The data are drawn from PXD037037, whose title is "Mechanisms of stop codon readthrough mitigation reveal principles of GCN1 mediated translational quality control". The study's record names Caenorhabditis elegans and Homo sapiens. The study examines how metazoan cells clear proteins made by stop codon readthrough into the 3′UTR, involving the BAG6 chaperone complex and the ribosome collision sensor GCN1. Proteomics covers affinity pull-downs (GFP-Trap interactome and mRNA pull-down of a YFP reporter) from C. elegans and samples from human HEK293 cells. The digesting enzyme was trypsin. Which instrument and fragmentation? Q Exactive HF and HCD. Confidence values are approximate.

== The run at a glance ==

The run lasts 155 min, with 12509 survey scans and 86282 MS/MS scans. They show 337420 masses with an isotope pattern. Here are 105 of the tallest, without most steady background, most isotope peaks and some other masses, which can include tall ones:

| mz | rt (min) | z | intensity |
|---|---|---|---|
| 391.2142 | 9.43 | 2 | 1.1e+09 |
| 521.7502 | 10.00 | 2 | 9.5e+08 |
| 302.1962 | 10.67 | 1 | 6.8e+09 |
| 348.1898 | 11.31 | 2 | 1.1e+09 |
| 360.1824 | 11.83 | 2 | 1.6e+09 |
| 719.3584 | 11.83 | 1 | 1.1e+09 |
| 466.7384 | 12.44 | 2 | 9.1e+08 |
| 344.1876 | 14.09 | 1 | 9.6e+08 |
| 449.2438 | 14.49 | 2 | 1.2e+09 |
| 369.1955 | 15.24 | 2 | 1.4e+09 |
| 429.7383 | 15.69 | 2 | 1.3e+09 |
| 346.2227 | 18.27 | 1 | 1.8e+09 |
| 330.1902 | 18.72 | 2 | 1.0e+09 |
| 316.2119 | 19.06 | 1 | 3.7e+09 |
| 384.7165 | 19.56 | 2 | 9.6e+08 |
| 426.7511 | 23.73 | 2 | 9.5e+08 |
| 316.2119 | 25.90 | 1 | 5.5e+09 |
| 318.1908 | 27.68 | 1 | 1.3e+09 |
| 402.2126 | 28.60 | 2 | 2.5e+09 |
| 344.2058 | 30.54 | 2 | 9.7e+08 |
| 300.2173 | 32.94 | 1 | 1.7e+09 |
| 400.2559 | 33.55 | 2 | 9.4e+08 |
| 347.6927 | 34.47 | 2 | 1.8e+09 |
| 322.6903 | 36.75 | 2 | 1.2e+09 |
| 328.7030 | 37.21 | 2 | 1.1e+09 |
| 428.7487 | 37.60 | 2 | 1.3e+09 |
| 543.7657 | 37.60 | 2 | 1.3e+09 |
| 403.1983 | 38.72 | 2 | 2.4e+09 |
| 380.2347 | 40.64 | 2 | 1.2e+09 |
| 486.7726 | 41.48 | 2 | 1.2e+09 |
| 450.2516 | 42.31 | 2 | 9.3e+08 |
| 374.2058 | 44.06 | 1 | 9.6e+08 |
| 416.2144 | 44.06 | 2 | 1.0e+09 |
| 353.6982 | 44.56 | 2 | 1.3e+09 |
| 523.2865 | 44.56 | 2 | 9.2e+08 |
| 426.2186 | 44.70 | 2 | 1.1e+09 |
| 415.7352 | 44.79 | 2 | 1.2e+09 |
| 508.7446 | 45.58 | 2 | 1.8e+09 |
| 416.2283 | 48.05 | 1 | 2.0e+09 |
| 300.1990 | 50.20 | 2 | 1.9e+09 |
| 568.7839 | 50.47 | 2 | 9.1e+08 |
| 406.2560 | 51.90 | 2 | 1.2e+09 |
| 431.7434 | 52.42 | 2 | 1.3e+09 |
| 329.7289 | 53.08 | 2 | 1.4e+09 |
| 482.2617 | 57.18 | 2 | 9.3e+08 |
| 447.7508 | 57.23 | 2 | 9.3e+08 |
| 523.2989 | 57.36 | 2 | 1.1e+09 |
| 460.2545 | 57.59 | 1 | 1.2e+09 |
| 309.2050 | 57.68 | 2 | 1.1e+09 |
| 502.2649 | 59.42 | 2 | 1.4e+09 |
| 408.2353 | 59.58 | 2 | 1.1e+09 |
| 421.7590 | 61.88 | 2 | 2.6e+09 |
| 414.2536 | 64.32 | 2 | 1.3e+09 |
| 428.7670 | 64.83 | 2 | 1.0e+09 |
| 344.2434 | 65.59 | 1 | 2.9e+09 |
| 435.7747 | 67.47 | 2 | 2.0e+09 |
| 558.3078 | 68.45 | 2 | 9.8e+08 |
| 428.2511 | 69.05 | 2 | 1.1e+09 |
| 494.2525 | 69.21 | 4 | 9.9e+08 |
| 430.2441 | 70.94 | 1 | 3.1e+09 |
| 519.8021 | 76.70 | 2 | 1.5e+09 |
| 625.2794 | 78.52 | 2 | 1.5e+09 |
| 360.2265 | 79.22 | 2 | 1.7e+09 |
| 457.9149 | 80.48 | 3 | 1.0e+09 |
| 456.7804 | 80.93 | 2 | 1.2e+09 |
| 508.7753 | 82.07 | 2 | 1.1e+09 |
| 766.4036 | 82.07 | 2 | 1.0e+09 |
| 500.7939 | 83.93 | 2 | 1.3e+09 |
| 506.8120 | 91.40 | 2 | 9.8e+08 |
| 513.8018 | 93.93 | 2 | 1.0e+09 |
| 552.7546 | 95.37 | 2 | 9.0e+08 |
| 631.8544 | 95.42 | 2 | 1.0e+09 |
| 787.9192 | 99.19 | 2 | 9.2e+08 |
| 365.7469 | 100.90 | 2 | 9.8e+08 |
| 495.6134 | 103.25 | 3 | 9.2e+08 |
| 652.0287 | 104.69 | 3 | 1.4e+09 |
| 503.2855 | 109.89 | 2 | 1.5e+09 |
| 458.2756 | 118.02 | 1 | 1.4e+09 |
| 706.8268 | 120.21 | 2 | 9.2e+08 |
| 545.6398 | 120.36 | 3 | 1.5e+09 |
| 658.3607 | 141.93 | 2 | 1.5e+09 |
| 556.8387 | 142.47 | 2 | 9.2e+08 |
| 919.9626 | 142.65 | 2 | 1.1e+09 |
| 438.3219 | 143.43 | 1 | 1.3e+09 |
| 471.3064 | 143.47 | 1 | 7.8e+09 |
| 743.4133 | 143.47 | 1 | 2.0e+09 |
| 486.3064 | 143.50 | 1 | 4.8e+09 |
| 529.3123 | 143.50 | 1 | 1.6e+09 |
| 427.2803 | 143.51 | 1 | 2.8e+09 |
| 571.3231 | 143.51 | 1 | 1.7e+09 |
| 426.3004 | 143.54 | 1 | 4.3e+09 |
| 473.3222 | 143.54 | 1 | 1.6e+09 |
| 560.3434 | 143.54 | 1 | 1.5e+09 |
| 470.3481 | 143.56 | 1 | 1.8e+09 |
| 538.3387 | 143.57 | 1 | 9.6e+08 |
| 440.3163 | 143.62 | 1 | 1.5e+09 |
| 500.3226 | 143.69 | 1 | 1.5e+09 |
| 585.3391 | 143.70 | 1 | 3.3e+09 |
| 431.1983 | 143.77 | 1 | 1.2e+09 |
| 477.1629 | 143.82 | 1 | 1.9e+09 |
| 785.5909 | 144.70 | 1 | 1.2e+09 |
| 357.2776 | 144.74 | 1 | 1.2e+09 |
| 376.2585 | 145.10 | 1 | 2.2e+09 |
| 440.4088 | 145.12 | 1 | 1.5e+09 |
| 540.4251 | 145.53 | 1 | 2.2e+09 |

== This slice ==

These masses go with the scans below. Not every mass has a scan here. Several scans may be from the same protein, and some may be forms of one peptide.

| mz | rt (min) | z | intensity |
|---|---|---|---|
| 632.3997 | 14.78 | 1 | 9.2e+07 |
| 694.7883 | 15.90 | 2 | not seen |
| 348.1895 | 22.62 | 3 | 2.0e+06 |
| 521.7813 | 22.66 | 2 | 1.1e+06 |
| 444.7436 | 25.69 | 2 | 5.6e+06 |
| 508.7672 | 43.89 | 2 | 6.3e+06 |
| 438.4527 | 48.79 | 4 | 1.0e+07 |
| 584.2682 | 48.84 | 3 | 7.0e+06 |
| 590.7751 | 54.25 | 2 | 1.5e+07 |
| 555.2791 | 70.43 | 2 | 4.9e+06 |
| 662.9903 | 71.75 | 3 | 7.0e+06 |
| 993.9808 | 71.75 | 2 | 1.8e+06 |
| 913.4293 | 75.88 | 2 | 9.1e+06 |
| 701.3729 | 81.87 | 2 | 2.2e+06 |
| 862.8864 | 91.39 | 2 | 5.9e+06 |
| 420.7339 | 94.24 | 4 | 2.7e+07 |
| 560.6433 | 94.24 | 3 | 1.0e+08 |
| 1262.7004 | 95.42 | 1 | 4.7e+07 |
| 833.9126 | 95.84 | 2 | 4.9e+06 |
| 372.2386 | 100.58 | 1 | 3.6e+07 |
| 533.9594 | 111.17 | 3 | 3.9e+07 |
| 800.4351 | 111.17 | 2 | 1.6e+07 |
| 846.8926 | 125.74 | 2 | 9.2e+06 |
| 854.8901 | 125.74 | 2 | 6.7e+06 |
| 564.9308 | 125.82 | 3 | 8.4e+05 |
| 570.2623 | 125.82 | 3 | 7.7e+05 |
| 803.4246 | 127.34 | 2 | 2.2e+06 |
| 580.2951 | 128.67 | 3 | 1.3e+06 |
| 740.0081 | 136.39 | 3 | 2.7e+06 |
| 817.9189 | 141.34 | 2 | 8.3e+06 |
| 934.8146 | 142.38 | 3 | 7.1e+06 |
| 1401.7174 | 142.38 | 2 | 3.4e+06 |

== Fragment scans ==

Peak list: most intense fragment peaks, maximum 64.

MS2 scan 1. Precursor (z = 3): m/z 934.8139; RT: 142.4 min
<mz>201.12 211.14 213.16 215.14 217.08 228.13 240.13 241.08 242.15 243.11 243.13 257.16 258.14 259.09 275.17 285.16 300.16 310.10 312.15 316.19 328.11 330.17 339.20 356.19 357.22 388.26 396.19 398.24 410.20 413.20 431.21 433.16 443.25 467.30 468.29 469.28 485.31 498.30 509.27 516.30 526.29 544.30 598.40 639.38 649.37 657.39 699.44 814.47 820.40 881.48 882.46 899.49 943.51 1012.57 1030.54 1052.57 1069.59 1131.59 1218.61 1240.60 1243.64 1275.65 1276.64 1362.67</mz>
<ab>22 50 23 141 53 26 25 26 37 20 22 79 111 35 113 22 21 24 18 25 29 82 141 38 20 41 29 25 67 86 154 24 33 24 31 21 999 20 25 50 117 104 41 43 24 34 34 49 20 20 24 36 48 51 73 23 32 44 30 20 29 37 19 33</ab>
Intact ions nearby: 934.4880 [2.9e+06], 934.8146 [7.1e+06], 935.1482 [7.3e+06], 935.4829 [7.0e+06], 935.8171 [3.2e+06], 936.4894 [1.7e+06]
Labelled peaks: int(IP) at 211.14; b(2) at 215.14; int(TD) at 217.08; int(NL) at 228.13; int(EE-H2O) at 241.08; int(IQ) at 242.15; int(QN) at 243.11; int(IE) at 243.13; y(2)-H2O at 257.16; y(2)-NH3 at 258.14; int(EE) at 259.09; y(2) at 275.17; int(NLG) at 285.16; int(GIE) at 300.16; int(ITD-H2O) at 312.15; b(3) at 316.19; int(ITD) at 330.17; int(PLQ) at 339.20; int(IQN) at 356.19; y(3) at 388.26; int(NLGI) at 398.24; b(4)-H2O at 413.20; b(4) at 431.21; int(TSED) at 433.16; int(ITDI) at 443.25; y(4)-H2O at 467.30; y(4)-NH3 at 468.29; int(IIQN) at 469.28; y(4) at 485.31; a(5) at 516.30; b(5)-H2O at 526.29; b(5) at 544.30; y(5) at 598.40; b(6)-H2O at 639.38; b(6) at 657.39; y(6) at 699.44; y(7) at 814.47; b(8)-H2O at 881.48; b(8)-NH3 at 882.46; b(8) at 899.49; y(8) at 943.51; b(9) at 1012.57; y(9) at 1030.54; b(10)-NH3 at 1052.57; b(10) at 1069.59; y(10) at 1131.59; y(11) at 1218.61; y(12) at 1275.65; y(13) at 1362.67
Suggested sequence: TITDIIQNLGIEESGSTSEDTIPLQK - 99%

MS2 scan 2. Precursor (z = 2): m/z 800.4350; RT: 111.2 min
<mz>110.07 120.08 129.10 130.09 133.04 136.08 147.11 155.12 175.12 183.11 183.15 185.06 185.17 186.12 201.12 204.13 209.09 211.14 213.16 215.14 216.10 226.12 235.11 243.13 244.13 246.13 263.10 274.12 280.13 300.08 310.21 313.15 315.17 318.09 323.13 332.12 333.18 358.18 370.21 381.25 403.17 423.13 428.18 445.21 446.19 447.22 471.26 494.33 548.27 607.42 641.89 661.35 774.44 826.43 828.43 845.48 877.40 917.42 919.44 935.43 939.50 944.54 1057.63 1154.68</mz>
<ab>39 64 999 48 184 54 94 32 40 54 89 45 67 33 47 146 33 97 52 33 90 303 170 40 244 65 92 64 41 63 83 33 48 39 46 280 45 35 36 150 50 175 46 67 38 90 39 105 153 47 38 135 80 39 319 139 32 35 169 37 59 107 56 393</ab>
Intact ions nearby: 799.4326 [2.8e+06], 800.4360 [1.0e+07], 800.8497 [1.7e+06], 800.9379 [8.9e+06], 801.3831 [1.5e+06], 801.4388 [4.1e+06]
Labelled peaks: y(1)-H2O at 129.10; y(1)-NH3 at 130.09; y(1) at 147.11; b(2)-H2O at 185.06; y(2)-H2O at 186.12; y(2) at 204.13; b(3)-H2O at 300.08; int(PIV) at 310.21; y(3)-H2O at 315.17; b(3) at 318.09; y(3) at 333.18; int(PIVA) at 381.25; b(4)-H2O at 428.18; b(4) at 446.19; y(4) at 447.22; int(PIVAI) at 494.33; y(5) at 548.27; int(PIVAIL) at 607.42; y(12)^2+ at 641.89; y(6) at 661.35; y(7) at 774.44; b(8) at 826.43; y(8) at 845.48; y(9) at 944.54; y(10) at 1057.63; y(11) at 1154.68
Suggested sequence: DSDKPIVAILTNEGK - 99%

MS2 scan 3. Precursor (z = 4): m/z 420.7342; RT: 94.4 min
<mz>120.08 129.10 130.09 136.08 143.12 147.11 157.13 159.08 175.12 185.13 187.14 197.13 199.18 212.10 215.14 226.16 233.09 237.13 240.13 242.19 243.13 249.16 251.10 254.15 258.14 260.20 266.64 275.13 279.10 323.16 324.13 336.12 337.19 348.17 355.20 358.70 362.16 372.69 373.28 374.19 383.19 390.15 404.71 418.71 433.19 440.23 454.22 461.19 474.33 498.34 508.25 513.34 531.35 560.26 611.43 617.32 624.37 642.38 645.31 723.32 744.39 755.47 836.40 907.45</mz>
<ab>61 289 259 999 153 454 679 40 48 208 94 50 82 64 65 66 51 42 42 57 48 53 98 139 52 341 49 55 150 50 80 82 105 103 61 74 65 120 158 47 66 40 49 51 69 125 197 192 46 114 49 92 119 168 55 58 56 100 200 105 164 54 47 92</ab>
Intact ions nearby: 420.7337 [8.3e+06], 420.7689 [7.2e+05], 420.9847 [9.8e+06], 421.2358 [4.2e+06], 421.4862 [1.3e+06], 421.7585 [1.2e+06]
Labelled peaks: y(1)-H2O at 129.10; y(1)-NH3 at 130.09; Imm-Y at 136.08; y(1) at 147.11; a(2) at 157.13; int(GT) at 159.08; b(2) at 185.13; y(3)^2+ at 187.14; int(TL-H2O) at 197.13; int(TL) at 215.14; int(HV) at 237.13; y(2)-H2O at 242.19; int(LE) at 243.13; y(2) at 260.20; int(HH) at 275.13; b(6)^2+ at 323.16; int(ADH) at 324.13; b(7)^2+ at 372.69; y(3) at 373.28; int(HHV) at 374.19; int(DHH) at 390.15; b(8)^2+ at 454.22; int(ADHH) at 461.19; y(4) at 474.33; b(5) at 508.25; y(5)-H2O at 513.34; y(5) at 531.35; a(6) at 617.32; y(6)-H2O at 642.38; b(6) at 645.31; b(7) at 744.39; y(7)-H2O at 755.47; b(8) at 907.45
Suggested sequence: ALADHHVYLEGTLLK - 99%

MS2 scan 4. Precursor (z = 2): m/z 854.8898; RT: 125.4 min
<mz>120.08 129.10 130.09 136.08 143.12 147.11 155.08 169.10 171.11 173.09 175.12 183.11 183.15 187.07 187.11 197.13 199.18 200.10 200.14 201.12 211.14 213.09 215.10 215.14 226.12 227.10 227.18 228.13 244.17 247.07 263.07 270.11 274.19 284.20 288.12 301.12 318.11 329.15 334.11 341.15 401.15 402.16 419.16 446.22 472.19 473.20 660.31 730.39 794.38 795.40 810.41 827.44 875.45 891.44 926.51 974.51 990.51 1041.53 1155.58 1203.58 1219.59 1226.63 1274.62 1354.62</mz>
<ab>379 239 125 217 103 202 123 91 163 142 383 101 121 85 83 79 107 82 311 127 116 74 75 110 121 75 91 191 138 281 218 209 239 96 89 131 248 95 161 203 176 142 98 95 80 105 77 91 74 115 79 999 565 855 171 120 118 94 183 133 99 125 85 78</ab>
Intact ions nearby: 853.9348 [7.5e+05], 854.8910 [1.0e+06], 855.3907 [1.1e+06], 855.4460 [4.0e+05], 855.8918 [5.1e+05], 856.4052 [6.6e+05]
Labelled peaks: Imm-F at 120.08; y(1) at 175.12; b(2) at 247.07; int(DAT-H2O) at 270.11; y(2) at 274.19; int(DAT) at 288.12; int(AND) at 301.12; b(3) at 318.11; int(NDV) at 329.15; b(4)-H2O at 401.15; int(TAND) at 402.16; b(4) at 419.16; y(7)^2+ at 446.22; b(5)-H2O at 472.19; y(6)-CH4SO at 730.39; y(6) at 794.38; y(7)-CH4SO at 827.44; y(7) at 891.44; y(8)-CH4SO at 926.51; y(8) at 990.51; y(10)-CH4SO at 1155.58
Suggested sequence: MDATANDVPPM[Oxidation]FEVR - 99%

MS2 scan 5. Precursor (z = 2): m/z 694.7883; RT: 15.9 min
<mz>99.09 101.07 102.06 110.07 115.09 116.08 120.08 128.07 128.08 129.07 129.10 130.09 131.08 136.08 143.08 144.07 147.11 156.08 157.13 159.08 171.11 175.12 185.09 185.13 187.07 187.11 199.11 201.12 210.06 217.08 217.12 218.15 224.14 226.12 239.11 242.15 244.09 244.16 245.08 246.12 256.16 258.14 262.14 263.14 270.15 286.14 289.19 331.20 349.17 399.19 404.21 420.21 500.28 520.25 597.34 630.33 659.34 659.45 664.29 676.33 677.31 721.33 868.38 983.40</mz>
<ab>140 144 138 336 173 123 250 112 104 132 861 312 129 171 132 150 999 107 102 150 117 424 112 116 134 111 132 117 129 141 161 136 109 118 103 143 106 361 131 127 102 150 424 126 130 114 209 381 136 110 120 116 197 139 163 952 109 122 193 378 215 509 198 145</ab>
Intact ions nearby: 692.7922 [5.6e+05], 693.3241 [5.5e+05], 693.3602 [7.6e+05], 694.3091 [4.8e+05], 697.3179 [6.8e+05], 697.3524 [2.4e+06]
Labelled peaks: Imm-F at 120.08; y(1) at 175.12; b(3)-H2O at 244.09; y(6) at 520.25; y(8) at 664.29; y(9) at 721.33; y(10) at 868.38; y(11) at 983.40
Suggested sequence: SSSGSDFGGSSGGGSR - 90%

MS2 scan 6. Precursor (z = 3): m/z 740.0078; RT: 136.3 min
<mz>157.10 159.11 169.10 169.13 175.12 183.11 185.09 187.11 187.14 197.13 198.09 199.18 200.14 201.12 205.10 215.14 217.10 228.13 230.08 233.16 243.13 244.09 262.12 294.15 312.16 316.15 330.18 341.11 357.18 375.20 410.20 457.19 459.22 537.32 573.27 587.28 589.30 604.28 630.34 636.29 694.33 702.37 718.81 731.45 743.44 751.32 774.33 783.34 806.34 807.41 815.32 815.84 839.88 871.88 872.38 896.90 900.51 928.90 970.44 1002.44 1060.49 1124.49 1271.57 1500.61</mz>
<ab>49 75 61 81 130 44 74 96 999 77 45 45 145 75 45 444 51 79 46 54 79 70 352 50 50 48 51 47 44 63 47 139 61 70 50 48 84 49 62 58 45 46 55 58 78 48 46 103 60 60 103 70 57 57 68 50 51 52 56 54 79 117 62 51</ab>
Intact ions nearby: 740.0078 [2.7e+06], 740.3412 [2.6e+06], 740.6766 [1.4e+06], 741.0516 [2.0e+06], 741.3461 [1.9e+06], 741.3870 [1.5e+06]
Labelled peaks: a(2) at 187.14; b(2)-H2O at 197.13; b(2) at 215.14; y(2) at 294.15; int(NIE) at 357.18; int(LFN) at 375.20; b(4)-NH3 at 459.22; y(13)-H2O^2+ at 806.34; y(14)-CH4SO^2+ at 839.88; y(14)^2+ at 871.88; y(14)^2+ 13C at 872.38; y(15)-CH4SO^2+ at 896.90; y(15)^2+ at 928.90; y(16)-CH4SO^2+ at 970.44; y(16)^2+ at 1002.44; y(9)-CH4SO at 1060.49; y(9) at 1124.49; y(10) at 1271.57; y(12) at 1500.61
Suggested sequence: TLFNIENDFSEEEREAM[Oxidation]K - 90%

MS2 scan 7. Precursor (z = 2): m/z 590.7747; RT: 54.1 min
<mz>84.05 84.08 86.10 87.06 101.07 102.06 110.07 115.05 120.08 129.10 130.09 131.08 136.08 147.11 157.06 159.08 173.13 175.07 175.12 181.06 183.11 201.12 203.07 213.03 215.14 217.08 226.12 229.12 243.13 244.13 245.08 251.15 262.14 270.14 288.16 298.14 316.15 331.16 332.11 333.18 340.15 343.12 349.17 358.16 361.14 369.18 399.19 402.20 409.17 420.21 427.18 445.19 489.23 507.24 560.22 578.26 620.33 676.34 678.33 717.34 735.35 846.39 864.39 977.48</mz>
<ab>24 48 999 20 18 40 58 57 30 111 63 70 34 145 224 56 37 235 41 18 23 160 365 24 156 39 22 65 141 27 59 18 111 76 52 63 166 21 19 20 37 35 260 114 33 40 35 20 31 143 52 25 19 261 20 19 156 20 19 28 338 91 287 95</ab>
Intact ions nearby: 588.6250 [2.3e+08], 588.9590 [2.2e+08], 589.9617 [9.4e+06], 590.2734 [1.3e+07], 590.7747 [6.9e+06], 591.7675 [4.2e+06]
Labelled peaks: none made
Suggested sequence: no reliable match
Several fragments fit a peptide of similar m/z: SDLEDLSASDK [z=2] - y(1) at 147.11; b(2) at 203.07; y(2) at 262.14; b(3) at 316.15; y(3) at 349.17; y(4) at 420.21; b(4) at 445.19; y(5) at 507.24; b(5) at 560.22; y(6) at 620.33; y(7) at 735.35; y(8) at 864.39; y(9) at 977.48

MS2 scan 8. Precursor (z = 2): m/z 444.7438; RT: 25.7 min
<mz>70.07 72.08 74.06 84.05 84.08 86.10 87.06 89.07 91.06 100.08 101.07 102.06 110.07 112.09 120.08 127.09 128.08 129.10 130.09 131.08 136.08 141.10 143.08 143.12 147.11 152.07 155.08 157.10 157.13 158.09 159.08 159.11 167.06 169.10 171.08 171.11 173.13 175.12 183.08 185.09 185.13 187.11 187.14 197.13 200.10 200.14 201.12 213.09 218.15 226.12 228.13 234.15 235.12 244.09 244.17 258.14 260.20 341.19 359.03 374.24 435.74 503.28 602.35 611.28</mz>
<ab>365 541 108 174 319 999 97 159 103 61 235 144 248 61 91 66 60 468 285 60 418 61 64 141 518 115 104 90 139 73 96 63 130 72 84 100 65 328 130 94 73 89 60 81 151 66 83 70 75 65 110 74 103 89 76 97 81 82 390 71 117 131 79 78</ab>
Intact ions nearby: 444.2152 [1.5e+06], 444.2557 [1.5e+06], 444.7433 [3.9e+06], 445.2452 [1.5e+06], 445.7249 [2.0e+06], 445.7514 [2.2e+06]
Labelled peaks: Imm-V at 72.08; Imm-E-H2O at 84.05; Imm-K-NH3 at 84.08; Imm-L/I at 86.10; Imm-N at 87.06; a(1) at 101.07; Imm-E at 102.06; y(1)-H2O at 129.10; y(1)-NH3 at 130.09; y(1) at 147.11; int(SAV) at 258.14; y(2) at 260.20; y(3) at 374.24; parent-H2O^2+ at 435.74; y(4) at 503.28; y(5) at 602.35; b(6)-H2O at 611.28
Suggested sequence: QSAVENLK - 80% / QASVENLK - 5%
The peaks leave doubt about the order of one residue pair.

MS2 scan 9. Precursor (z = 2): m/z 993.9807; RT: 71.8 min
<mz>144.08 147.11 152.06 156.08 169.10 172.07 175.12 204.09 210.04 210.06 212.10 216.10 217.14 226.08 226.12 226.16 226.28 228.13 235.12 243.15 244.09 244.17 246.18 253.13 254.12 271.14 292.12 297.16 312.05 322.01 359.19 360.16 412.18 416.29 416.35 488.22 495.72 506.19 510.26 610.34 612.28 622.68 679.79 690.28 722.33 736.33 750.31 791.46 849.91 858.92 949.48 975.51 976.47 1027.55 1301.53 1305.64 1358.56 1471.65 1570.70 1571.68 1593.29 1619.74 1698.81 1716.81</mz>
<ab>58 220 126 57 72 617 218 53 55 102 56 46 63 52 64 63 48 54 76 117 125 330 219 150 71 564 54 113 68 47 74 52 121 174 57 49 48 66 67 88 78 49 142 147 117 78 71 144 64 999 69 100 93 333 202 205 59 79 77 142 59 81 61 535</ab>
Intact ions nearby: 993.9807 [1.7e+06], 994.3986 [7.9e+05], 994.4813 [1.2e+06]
Labelled peaks: a(2) at 144.08; y(1) at 147.11; int(PA) at 169.10; b(2) at 172.07; int(QD-CO) at 216.10; a(3) at 243.15; int(QD) at 244.09; y(2) at 246.18; b(3)-H2O at 253.13; b(3)-NH3 at 254.12; b(3) at 271.14; int(PAQ) at 297.16; int(PAQD) at 412.18; y(4) at 416.29; int(PRDADG) at 612.28; int(PAQDYD) at 690.28; y(16)-H2O^2+ at 849.91; y(16)^2+ at 858.92; y(10) at 1027.55; y(12) at 1305.64; b(15) at 1571.68; y(16)-H2O at 1698.81; y(16) at 1716.81
Suggested sequence: NGVPAQDYDGPRDADGIVK - 90%

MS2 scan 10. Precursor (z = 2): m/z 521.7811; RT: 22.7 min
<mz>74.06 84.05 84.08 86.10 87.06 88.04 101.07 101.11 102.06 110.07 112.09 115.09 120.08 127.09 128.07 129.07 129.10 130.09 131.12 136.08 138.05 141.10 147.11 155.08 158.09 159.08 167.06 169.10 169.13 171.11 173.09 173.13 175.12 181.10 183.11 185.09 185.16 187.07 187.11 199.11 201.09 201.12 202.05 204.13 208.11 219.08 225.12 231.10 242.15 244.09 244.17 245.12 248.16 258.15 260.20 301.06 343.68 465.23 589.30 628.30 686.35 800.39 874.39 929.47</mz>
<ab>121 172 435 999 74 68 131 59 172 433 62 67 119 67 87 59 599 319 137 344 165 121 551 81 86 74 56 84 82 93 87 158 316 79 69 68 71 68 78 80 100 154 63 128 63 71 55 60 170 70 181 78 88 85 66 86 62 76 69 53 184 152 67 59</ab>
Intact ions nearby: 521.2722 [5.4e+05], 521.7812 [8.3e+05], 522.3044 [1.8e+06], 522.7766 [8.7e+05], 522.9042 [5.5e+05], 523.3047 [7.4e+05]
Labelled peaks: Imm-T at 74.06; Imm-Q-NH3 at 84.05; Imm-K-NH3 at 84.08; Imm-L/I at 86.10; Imm-D at 88.04; Imm-Q at 101.07; Imm-K at 101.11; Imm-H at 110.07; y(1)-H2O at 129.10; y(1)-NH3 at 130.09; y(1) at 147.11; a(2) at 173.13; b(2)-H2O at 183.11; b(2) at 201.12; y(2) at 248.16; y(8) at 929.47
Suggested sequence: LSDQLTHTK - 95%

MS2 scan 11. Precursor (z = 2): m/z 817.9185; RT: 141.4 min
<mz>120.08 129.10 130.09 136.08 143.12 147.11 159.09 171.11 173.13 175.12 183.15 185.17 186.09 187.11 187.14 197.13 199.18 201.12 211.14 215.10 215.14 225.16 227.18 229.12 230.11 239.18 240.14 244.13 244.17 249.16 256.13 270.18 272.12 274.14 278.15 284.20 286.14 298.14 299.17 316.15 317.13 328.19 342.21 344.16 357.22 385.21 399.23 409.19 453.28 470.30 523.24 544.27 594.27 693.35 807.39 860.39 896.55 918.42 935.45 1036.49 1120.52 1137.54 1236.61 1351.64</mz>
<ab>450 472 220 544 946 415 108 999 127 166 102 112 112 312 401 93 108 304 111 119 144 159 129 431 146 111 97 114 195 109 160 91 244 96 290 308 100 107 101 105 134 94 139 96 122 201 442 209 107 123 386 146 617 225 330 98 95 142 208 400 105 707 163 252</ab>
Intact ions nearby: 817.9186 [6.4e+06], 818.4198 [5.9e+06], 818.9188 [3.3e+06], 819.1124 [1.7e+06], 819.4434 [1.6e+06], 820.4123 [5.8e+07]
Labelled peaks: y(1)-H2O at 129.10; y(1)-NH3 at 130.09; a(2) at 143.12; y(1) at 147.11; b(2) at 171.11; int(VT-CO) at 173.13; int(AN) at 186.09; int(DV-CO) at 187.11; int(LL-CO) at 199.18; int(VT) at 201.12; int(DV) at 215.10; int(LL) at 227.18; int(LD) at 229.12; int(TQ) at 230.11; y(2) at 278.15; b(3) at 284.20; int(DVT-H2O) at 298.14; int(DVT) at 316.15; int(ANM) at 317.13; int(LDV) at 328.19; int(TQN) at 344.16; b(4) at 399.23; y(3) at 409.19; y(4) at 523.24; y(5) at 594.27; y(6) at 693.35; y(7) at 807.39; y(8)-NH3 at 918.42; y(8) at 935.45; y(9) at 1036.49; y(10)-NH3 at 1120.52; y(10) at 1137.54; y(11) at 1236.61; y(12) at 1351.64
Suggested sequence: GLLDVTTQNVANMMK - 99%

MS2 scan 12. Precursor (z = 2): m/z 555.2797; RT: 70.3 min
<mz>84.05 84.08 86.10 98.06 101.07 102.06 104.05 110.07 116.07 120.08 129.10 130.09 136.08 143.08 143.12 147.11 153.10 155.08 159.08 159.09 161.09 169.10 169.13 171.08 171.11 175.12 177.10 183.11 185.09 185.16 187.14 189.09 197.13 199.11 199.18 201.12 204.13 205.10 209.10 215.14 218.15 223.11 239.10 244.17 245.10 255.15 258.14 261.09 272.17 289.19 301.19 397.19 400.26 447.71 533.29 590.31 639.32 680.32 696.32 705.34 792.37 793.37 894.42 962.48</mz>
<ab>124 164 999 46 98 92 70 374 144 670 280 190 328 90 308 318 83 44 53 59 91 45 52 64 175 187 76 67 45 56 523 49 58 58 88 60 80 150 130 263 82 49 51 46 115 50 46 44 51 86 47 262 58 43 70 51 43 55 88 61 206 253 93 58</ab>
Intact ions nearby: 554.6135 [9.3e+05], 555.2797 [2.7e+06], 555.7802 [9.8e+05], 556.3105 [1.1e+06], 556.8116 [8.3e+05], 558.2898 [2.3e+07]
Labelled peaks: Imm-E-H2O at 84.05; Imm-K-NH3 at 84.08; Imm-L/I at 86.10; Imm-E at 102.06; Imm-F at 120.08; y(1)-H2O at 129.10; y(1)-NH3 at 130.09; y(1) at 147.11; a(2) at 177.10; y(2)-NH3 at 201.12; b(2) at 205.10; y(2) at 218.15; int(GIS) at 258.14; y(3) at 289.19; y(6) at 590.31; y(7) at 705.34; y(8) at 792.37; y(10) at 962.48
Suggested sequence: FGISDATEAAK - 99%

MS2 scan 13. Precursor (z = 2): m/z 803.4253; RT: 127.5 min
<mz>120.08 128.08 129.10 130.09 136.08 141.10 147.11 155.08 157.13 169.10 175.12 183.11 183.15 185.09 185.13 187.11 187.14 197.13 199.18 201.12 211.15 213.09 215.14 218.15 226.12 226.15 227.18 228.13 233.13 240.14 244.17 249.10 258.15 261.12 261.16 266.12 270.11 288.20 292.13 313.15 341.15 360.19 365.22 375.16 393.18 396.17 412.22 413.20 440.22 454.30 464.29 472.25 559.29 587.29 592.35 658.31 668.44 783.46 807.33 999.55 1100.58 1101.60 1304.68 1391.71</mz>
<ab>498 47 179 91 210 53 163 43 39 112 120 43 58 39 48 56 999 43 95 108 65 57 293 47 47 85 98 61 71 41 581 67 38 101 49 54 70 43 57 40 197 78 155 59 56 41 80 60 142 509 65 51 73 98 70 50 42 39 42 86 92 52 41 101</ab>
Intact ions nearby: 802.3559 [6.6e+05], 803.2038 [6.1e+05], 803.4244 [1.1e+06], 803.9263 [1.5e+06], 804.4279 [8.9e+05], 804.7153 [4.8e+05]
Labelled peaks: Imm-F at 120.08; y(1)-H2O at 129.10; y(1)-NH3 at 130.09; y(1) at 147.11; int(IS-H2O) at 183.11; int(IP-CO) at 183.15; a(2) at 187.14; b(2)-H2O at 197.13; int(IS) at 201.12; int(IP) at 211.15; b(2) at 215.14; y(2)-H2O at 226.15; int(ISG-H2O) at 240.14; y(2) at 244.17; int(ISG) at 258.15; int(SGF) at 292.13; int(SGFT) at 393.18; y(4) at 454.30; y(6) at 668.44; y(7) at 783.46; y(9) at 999.55; y(10) at 1100.58; y(12) at 1304.68; y(13) at 1391.71
Suggested sequence: TISGFTSEDTIPLPK - 99%

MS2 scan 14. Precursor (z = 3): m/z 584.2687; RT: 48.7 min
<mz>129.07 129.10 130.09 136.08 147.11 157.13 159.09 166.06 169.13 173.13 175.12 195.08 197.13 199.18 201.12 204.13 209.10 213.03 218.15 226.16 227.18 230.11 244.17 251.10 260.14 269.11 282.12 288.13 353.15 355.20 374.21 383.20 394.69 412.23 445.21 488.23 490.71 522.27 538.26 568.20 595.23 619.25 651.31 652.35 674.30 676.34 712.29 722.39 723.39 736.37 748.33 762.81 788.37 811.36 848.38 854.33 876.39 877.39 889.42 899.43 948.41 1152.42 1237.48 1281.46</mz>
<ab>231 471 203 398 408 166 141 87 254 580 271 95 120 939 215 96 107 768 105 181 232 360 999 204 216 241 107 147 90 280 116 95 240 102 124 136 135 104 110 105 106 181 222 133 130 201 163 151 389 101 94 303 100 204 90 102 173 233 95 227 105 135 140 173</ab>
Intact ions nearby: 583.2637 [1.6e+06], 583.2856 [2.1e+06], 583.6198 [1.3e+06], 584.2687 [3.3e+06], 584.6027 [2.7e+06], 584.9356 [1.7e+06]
Labelled peaks: y(1)-H2O at 129.10; y(1)-NH3 at 130.09; y(1) at 147.11; Imm-W at 159.09; a(2) at 199.18; y(2)-H2O at 226.16; b(2) at 227.18; y(2) at 244.17; y(3)-H2O at 355.20; y(4) at 488.23; y(10)^2+ at 619.25; y(6) at 674.30; y(11)^2+ at 712.29; y(12)^2+ at 762.81; y(7) at 811.36; y(8) at 948.41; y(10) at 1237.48
Suggested sequence: IITWC[Carbamidomethyl]EHHADDEPK - 99%

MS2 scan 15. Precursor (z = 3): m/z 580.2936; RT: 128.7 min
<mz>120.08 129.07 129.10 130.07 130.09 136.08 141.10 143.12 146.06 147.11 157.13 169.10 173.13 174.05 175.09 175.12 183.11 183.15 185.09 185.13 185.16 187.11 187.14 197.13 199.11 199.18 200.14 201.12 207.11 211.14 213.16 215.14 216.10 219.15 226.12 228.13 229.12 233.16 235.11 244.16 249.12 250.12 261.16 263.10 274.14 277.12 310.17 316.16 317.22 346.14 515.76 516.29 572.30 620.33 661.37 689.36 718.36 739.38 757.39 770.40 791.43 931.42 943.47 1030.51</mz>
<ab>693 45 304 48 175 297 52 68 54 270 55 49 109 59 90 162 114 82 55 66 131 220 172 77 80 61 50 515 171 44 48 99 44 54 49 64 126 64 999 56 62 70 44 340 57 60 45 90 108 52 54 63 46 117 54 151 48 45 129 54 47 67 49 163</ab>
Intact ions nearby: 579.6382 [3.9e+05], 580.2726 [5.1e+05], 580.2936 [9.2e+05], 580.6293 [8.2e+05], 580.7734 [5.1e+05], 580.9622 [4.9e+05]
Labelled peaks: Imm-F at 120.08; y(1)-H2O at 129.10; y(1)-NH3 at 130.09; y(1) at 147.11; int(VS-H2O) at 169.10; int(IS-CO) at 173.13; int(IS-H2O) at 183.11; int(VS) at 187.11; int(IS) at 201.12; int(FI-CO) at 233.16; a(2) at 235.11; int(FI) at 261.16; b(2) at 263.10; int(SK[Carboxymethyl]) at 274.14; y(3) at 317.22; y(9)^2+ at 515.76; y(10)^2+ at 572.30; y(6) at 620.33; y(12)^2+ at 689.36; y(7)-H2O at 739.38; y(7) at 757.39; y(8) at 943.47; y(9) at 1030.51
Suggested sequence: DFVSFISK[Carboxymethyl]HSTDGLK - 75%

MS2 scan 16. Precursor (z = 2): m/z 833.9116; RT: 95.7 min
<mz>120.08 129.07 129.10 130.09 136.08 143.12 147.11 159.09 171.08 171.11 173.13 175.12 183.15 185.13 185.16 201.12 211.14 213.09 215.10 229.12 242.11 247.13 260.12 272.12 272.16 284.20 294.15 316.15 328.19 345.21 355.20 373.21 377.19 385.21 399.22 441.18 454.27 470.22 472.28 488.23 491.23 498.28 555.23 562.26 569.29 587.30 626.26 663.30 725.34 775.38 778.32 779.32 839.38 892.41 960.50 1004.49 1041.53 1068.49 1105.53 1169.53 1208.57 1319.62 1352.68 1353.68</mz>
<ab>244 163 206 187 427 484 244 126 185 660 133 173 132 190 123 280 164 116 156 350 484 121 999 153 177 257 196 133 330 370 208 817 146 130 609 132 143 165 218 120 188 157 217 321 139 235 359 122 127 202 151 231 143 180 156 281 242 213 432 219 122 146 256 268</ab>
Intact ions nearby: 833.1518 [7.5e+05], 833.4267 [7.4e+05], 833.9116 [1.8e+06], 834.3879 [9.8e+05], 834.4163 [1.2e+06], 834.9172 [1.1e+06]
Against scan 11, this peptide measures about 31.99 Da heavier. The peaks in common include scan 11's b(2), b(3), b(4) and y(1). Shifted by that mass: scan 11's y(3) to 441.18, y(4) to 555.23, y(5) to 626.26, y(6) to 725.34, y(7) to 839.38.
Labelled peaks: y(1)-H2O at 129.10; y(1)-NH3 at 130.09; a(2) at 143.12; y(1) at 147.11; b(2) at 171.11; b(3) at 284.20; y(2) at 294.15; int(DVT) at 316.15; int(LDV) at 328.19; y(3)-CH4SO at 377.19; b(4) at 399.22; y(3) at 441.18; y(4) at 555.23; y(5)-CH4SO at 562.26; y(5) at 626.26; y(6) at 725.34; y(7)-CH4SO at 775.38; y(7) at 839.38; y(9)-CH4SO at 1004.49; y(9) at 1068.49; y(10)-CH4SO at 1105.53; y(10) at 1169.53
Suggested sequence: GLLDVTTQNVANM[Oxidation]M[Oxidation]K - 99%

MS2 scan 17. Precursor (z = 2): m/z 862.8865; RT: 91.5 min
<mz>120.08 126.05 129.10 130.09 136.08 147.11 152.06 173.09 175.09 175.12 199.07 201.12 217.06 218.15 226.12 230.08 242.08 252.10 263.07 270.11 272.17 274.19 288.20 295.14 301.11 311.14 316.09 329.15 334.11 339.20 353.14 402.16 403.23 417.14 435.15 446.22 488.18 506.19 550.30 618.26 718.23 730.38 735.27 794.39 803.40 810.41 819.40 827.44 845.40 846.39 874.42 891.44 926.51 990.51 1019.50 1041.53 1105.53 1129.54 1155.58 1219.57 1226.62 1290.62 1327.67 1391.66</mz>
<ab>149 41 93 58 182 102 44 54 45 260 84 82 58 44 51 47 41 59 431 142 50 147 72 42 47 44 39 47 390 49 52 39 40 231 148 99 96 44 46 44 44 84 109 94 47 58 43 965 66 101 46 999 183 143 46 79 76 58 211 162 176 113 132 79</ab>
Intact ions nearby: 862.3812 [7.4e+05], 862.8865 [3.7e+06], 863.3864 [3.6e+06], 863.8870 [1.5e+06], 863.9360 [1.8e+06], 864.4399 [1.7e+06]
Against scan 4, this peptide measures about 15.99 Da heavier. The peaks in common include scan 4's y(1), y(2), y(6), y(7), y(7)^2+ and y(8). Shifted by that mass: scan 4's b(2) to 263.07, b(3) to 334.11, b(4) to 435.15.
Labelled peaks: Imm-F at 120.08; int(AT) at 173.09; y(1) at 175.12; b(2)-CH4SO at 199.07; int(ND) at 230.08; b(2) at 263.07; b(3)-CH4SO at 270.11; y(2) at 274.19; int(AND) at 301.11; b(3)-H2O at 316.09; int(NDV) at 329.15; b(3) at 334.11; int(TAND) at 402.16; y(3) at 403.23; b(4)-H2O at 417.14; b(4) at 435.15; y(7)^2+ at 446.22; b(5)-H2O at 488.18; b(5) at 506.19; y(4) at 550.30; int(PPM[Oxidation]FE) at 618.26; b(7)-NH3 at 718.23; y(6)-CH4SO at 730.38; b(7) at 735.27; y(6) at 794.39; y(7)-CH4SO at 827.44; y(7)-NH3 at 874.42; y(7) at 891.44; y(8)-CH4SO at 926.51; y(8) at 990.51; y(9)-CH4SO at 1041.53; y(9) at 1105.53; y(10)-CH4SO at 1155.58; y(10) at 1219.57; y(11)-CH4SO at 1226.62; y(11) at 1290.62; y(12)-CH4SO at 1327.67; y(12) at 1391.66
Suggested sequence: M[Oxidation]DATANDVPPM[Oxidation]FEVR - 99%

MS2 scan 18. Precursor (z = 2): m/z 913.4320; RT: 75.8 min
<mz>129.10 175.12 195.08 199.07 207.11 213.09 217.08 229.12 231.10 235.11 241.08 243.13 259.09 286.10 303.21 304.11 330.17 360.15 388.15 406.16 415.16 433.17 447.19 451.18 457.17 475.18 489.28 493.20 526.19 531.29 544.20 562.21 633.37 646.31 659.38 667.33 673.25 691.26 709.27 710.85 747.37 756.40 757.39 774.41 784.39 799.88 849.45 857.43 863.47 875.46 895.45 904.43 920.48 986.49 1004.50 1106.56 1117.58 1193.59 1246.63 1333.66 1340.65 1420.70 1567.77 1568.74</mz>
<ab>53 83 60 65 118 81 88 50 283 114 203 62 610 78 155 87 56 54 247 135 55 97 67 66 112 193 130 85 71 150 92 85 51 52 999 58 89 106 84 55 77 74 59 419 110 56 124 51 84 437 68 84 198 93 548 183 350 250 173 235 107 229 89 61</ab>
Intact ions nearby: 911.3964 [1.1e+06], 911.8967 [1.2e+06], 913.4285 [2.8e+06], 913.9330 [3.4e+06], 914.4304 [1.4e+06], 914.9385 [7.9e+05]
Labelled peaks: y(1)-H2O at 129.10; int(FS-CO) at 207.11; a(2) at 231.10; int(FS) at 235.11; b(2)-H2O at 241.08; int(EI) at 243.13; b(2) at 259.09; y(2) at 303.21; int(SSE) at 304.11; int(SEI) at 330.17; b(3)-H2O at 388.15; b(3) at 406.16; int(EFSS) at 451.18; b(4)-H2O at 475.18; y(4) at 489.28; b(4) at 493.20; b(5)-H2O at 562.21; y(6) at 659.38; y(12)^2+ at 667.33; b(6)-H2O at 691.26; b(6) at 709.27; y(13)^2+ at 710.85; y(7)-H2O at 756.40; y(7)-NH3 at 757.39; y(7) at 774.41; y(14)^2+ at 784.39; y(8) at 875.46; parent-H2O^2+ at 904.43; y(9)-H2O at 986.49; y(9) at 1004.50; y(10) at 1117.58; y(11) at 1246.63; y(12) at 1333.66; y(13) at 1420.70; y(14) at 1567.77
Suggested sequence: EEFSSEIETN[Deamidated]GLGERK - 99%

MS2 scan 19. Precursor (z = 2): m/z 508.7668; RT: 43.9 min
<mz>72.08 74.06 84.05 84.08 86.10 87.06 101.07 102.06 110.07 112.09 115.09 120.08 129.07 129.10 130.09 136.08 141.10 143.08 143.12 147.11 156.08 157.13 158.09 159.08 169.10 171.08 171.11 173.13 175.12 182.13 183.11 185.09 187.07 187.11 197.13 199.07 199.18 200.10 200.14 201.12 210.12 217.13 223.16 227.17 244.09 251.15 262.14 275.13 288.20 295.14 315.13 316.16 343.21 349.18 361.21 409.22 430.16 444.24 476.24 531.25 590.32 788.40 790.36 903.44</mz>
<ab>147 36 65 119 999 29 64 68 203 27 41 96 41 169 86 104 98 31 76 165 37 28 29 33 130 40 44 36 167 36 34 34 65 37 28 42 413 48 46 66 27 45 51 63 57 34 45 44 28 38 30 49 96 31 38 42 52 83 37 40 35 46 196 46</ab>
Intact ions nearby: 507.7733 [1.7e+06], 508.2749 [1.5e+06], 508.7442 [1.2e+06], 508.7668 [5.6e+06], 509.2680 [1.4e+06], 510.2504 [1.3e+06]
Labelled peaks: Imm-V at 72.08; Imm-E-H2O at 84.05; Imm-K-NH3 at 84.08; Imm-L/I at 86.10; Imm-Q at 101.07; Imm-E at 102.06; y(1)-H2O at 129.10; y(1)-NH3 at 130.09; int(IG-CO) at 143.12; y(1) at 147.11; int(GE-CO) at 159.08; int(IG) at 171.11; int(GE) at 187.07; a(2) at 199.18; b(2) at 227.17; int(QD) at 244.09; y(2) at 262.14; int(GEQ) at 315.13; y(3) at 361.21; int(GEQD) at 430.16; y(4) at 476.24; y(7) at 790.36; y(8) at 903.44
Suggested sequence: LIGEQDVDK - 99%

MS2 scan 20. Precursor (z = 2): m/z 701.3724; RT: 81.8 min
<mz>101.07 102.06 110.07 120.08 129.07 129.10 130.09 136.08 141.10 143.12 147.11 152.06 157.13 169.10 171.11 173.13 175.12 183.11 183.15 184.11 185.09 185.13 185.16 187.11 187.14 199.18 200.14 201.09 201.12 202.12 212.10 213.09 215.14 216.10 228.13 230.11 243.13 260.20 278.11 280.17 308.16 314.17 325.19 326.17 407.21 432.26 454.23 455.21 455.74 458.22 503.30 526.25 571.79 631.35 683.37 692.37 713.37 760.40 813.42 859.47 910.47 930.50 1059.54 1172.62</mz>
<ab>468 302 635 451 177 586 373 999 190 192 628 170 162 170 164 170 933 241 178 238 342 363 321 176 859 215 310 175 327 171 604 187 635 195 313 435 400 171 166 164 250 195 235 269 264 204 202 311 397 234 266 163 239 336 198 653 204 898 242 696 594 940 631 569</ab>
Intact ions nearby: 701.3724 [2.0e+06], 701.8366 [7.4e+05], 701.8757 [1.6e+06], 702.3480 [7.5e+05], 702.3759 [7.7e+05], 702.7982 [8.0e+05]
Labelled peaks: a(1) at 101.07; Imm-E at 102.06; y(1) at 175.12; a(2) at 202.12; b(2)-H2O at 212.10; b(2)-NH3 at 213.09; int(AGS) at 216.10; b(2) at 230.11; int(LEA) at 314.17; b(3)-H2O at 325.19; b(3)-NH3 at 326.17; y(4) at 432.26; b(4)-H2O at 454.23; b(4)-NH3 at 455.21; y(5) at 503.30; b(5)-NH3 at 526.25; y(6) at 631.35; parent-H2O^2+ at 692.37; y(7) at 760.40; y(8) at 859.47; y(9) at 930.50; y(10) at 1059.54; y(11) at 1172.62
Suggested sequence: QTLEAVEQAGSLR - 99%

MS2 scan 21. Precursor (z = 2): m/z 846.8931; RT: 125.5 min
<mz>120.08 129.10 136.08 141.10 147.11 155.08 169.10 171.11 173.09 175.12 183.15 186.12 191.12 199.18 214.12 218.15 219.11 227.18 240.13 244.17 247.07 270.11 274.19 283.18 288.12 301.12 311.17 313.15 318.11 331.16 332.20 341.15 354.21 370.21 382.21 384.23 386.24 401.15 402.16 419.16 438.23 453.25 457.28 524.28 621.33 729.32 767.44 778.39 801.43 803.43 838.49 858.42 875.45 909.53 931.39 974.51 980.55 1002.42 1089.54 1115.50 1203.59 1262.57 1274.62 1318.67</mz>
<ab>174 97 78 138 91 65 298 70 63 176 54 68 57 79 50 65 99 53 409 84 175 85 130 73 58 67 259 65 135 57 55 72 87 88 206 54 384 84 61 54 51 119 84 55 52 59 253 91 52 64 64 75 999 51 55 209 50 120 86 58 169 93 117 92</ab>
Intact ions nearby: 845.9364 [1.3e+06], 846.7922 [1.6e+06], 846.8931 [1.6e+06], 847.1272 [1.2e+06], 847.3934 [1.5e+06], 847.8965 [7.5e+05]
Compared with scan 4, this peptide measures about 15.99 Da lighter. The peaks in common include that scan's b(2), b(3), b(4), y(1) and y(2). Moved by the same mass, divided by the ion's charge: that scan's y(6) to 778.39, y(7) to 875.45, y(7)^2+ to 438.23, y(8) to 974.51.
Labelled peaks: Imm-F at 120.08; y(1) at 175.12; b(2) at 247.07; int(DAT-H2O) at 270.11; y(2) at 274.19; int(DAT) at 288.12; int(AND) at 301.12; b(3) at 318.11; b(4)-H2O at 401.15; int(TAND) at 402.16; b(4) at 419.16; y(7)^2+ at 438.23; y(6) at 778.39; y(7)-NH3 at 858.42; y(7) at 875.45; y(8) at 974.51; y(9) at 1089.54; y(10) at 1203.59; y(11) at 1274.62
Suggested sequence: MDATANDVPPMFEVR - 99%

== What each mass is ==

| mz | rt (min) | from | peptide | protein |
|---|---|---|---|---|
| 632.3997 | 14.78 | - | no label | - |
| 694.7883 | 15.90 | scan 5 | SSSGSDFGGSSGGGSR | zmp-3 |
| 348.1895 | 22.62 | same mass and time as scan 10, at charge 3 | LSDQLTHTK | npp-21 |
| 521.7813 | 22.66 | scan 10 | LSDQLTHTK | npp-21 |
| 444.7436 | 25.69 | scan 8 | QSAVENLK (uncertain) | hpo-31, if the peptide is right |
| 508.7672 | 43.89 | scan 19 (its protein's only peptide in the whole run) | LIGEQDVDK | dab-1 (rests on one peptide) |
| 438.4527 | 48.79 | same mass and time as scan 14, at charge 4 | IITWC[Carbamidomethyl]EHHADDEPK | skr-3 |
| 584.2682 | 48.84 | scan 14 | IITWC[Carbamidomethyl]EHHADDEPK | skr-3 |
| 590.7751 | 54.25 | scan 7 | no label | - |
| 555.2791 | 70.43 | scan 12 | FGISDATEAAK | F44B9.5 |
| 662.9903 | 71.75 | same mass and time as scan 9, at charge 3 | NGVPAQDYDGPRDADGIVK | pdi-3 |
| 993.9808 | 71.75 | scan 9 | NGVPAQDYDGPRDADGIVK | pdi-3 |
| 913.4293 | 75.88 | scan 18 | EEFSSEIETN[Deamidated]GLGERK | pdi-3 |
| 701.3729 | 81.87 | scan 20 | QTLEAVEQAGSLR | npp-21 |
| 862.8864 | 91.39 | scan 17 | M[Oxidation]DATANDVPPM[Oxidation]FEVR | pdi-3 |
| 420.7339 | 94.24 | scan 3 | ALADHHVYLEGTLLK | aldo-2 |
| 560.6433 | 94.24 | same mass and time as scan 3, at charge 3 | ALADHHVYLEGTLLK | aldo-2 |
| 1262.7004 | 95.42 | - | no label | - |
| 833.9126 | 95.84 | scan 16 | GLLDVTTQNVANM[Oxidation]M[Oxidation]K | skr-3 |
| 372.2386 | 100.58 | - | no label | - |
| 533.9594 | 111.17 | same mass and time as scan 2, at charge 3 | DSDKPIVAILTNEGK | pdi-3 |
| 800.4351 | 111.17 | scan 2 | DSDKPIVAILTNEGK | pdi-3 |
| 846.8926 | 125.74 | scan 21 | MDATANDVPPMFEVR | pdi-3 |
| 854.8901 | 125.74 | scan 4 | MDATANDVPPM[Oxidation]FEVR | pdi-3 |
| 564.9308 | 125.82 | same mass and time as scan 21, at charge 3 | MDATANDVPPMFEVR | pdi-3 |
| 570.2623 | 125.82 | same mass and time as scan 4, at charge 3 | MDATANDVPPM[Oxidation]FEVR | pdi-3 |
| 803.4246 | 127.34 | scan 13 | TISGFTSEDTIPLPK | a variant or close relative of skr-3 |
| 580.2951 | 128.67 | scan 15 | DFVSFISK[Carboxymethyl]HSTDGLK (uncertain) | pdi-3, if the peptide is right |
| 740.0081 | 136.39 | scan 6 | TLFNIENDFSEEEREAM[Oxidation]K | skr-3 |
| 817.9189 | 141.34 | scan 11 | GLLDVTTQNVANMMK | skr-3 |
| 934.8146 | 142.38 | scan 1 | TITDIIQNLGIEESGSTSEDTIPLQK | skr-3 |
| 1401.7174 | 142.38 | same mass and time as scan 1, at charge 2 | TITDIIQNLGIEESGSTSEDTIPLQK | skr-3 |

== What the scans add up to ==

- Scans 1, 6, 11, 13, 14 and 16: 5 peptides of Skp1-related protein (skr-3, G5EE67) or of its close relatives.
- Scans 2, 4, 9, 17, 18 and 21: 4 peptides of Protein disulfide-isomerase (pdi-3, G5ED07). These scans cover residues 103-121, 294-324 and 419-433 of its 488 residues. Scan 15 may belong here too.
- Scans 10 and 20: 2 peptides of TPR_MLP1_2 domain-containing protein (npp-21, Q5WRT9). These scans cover residues 710-722 and 802-810 of its 1970 residues.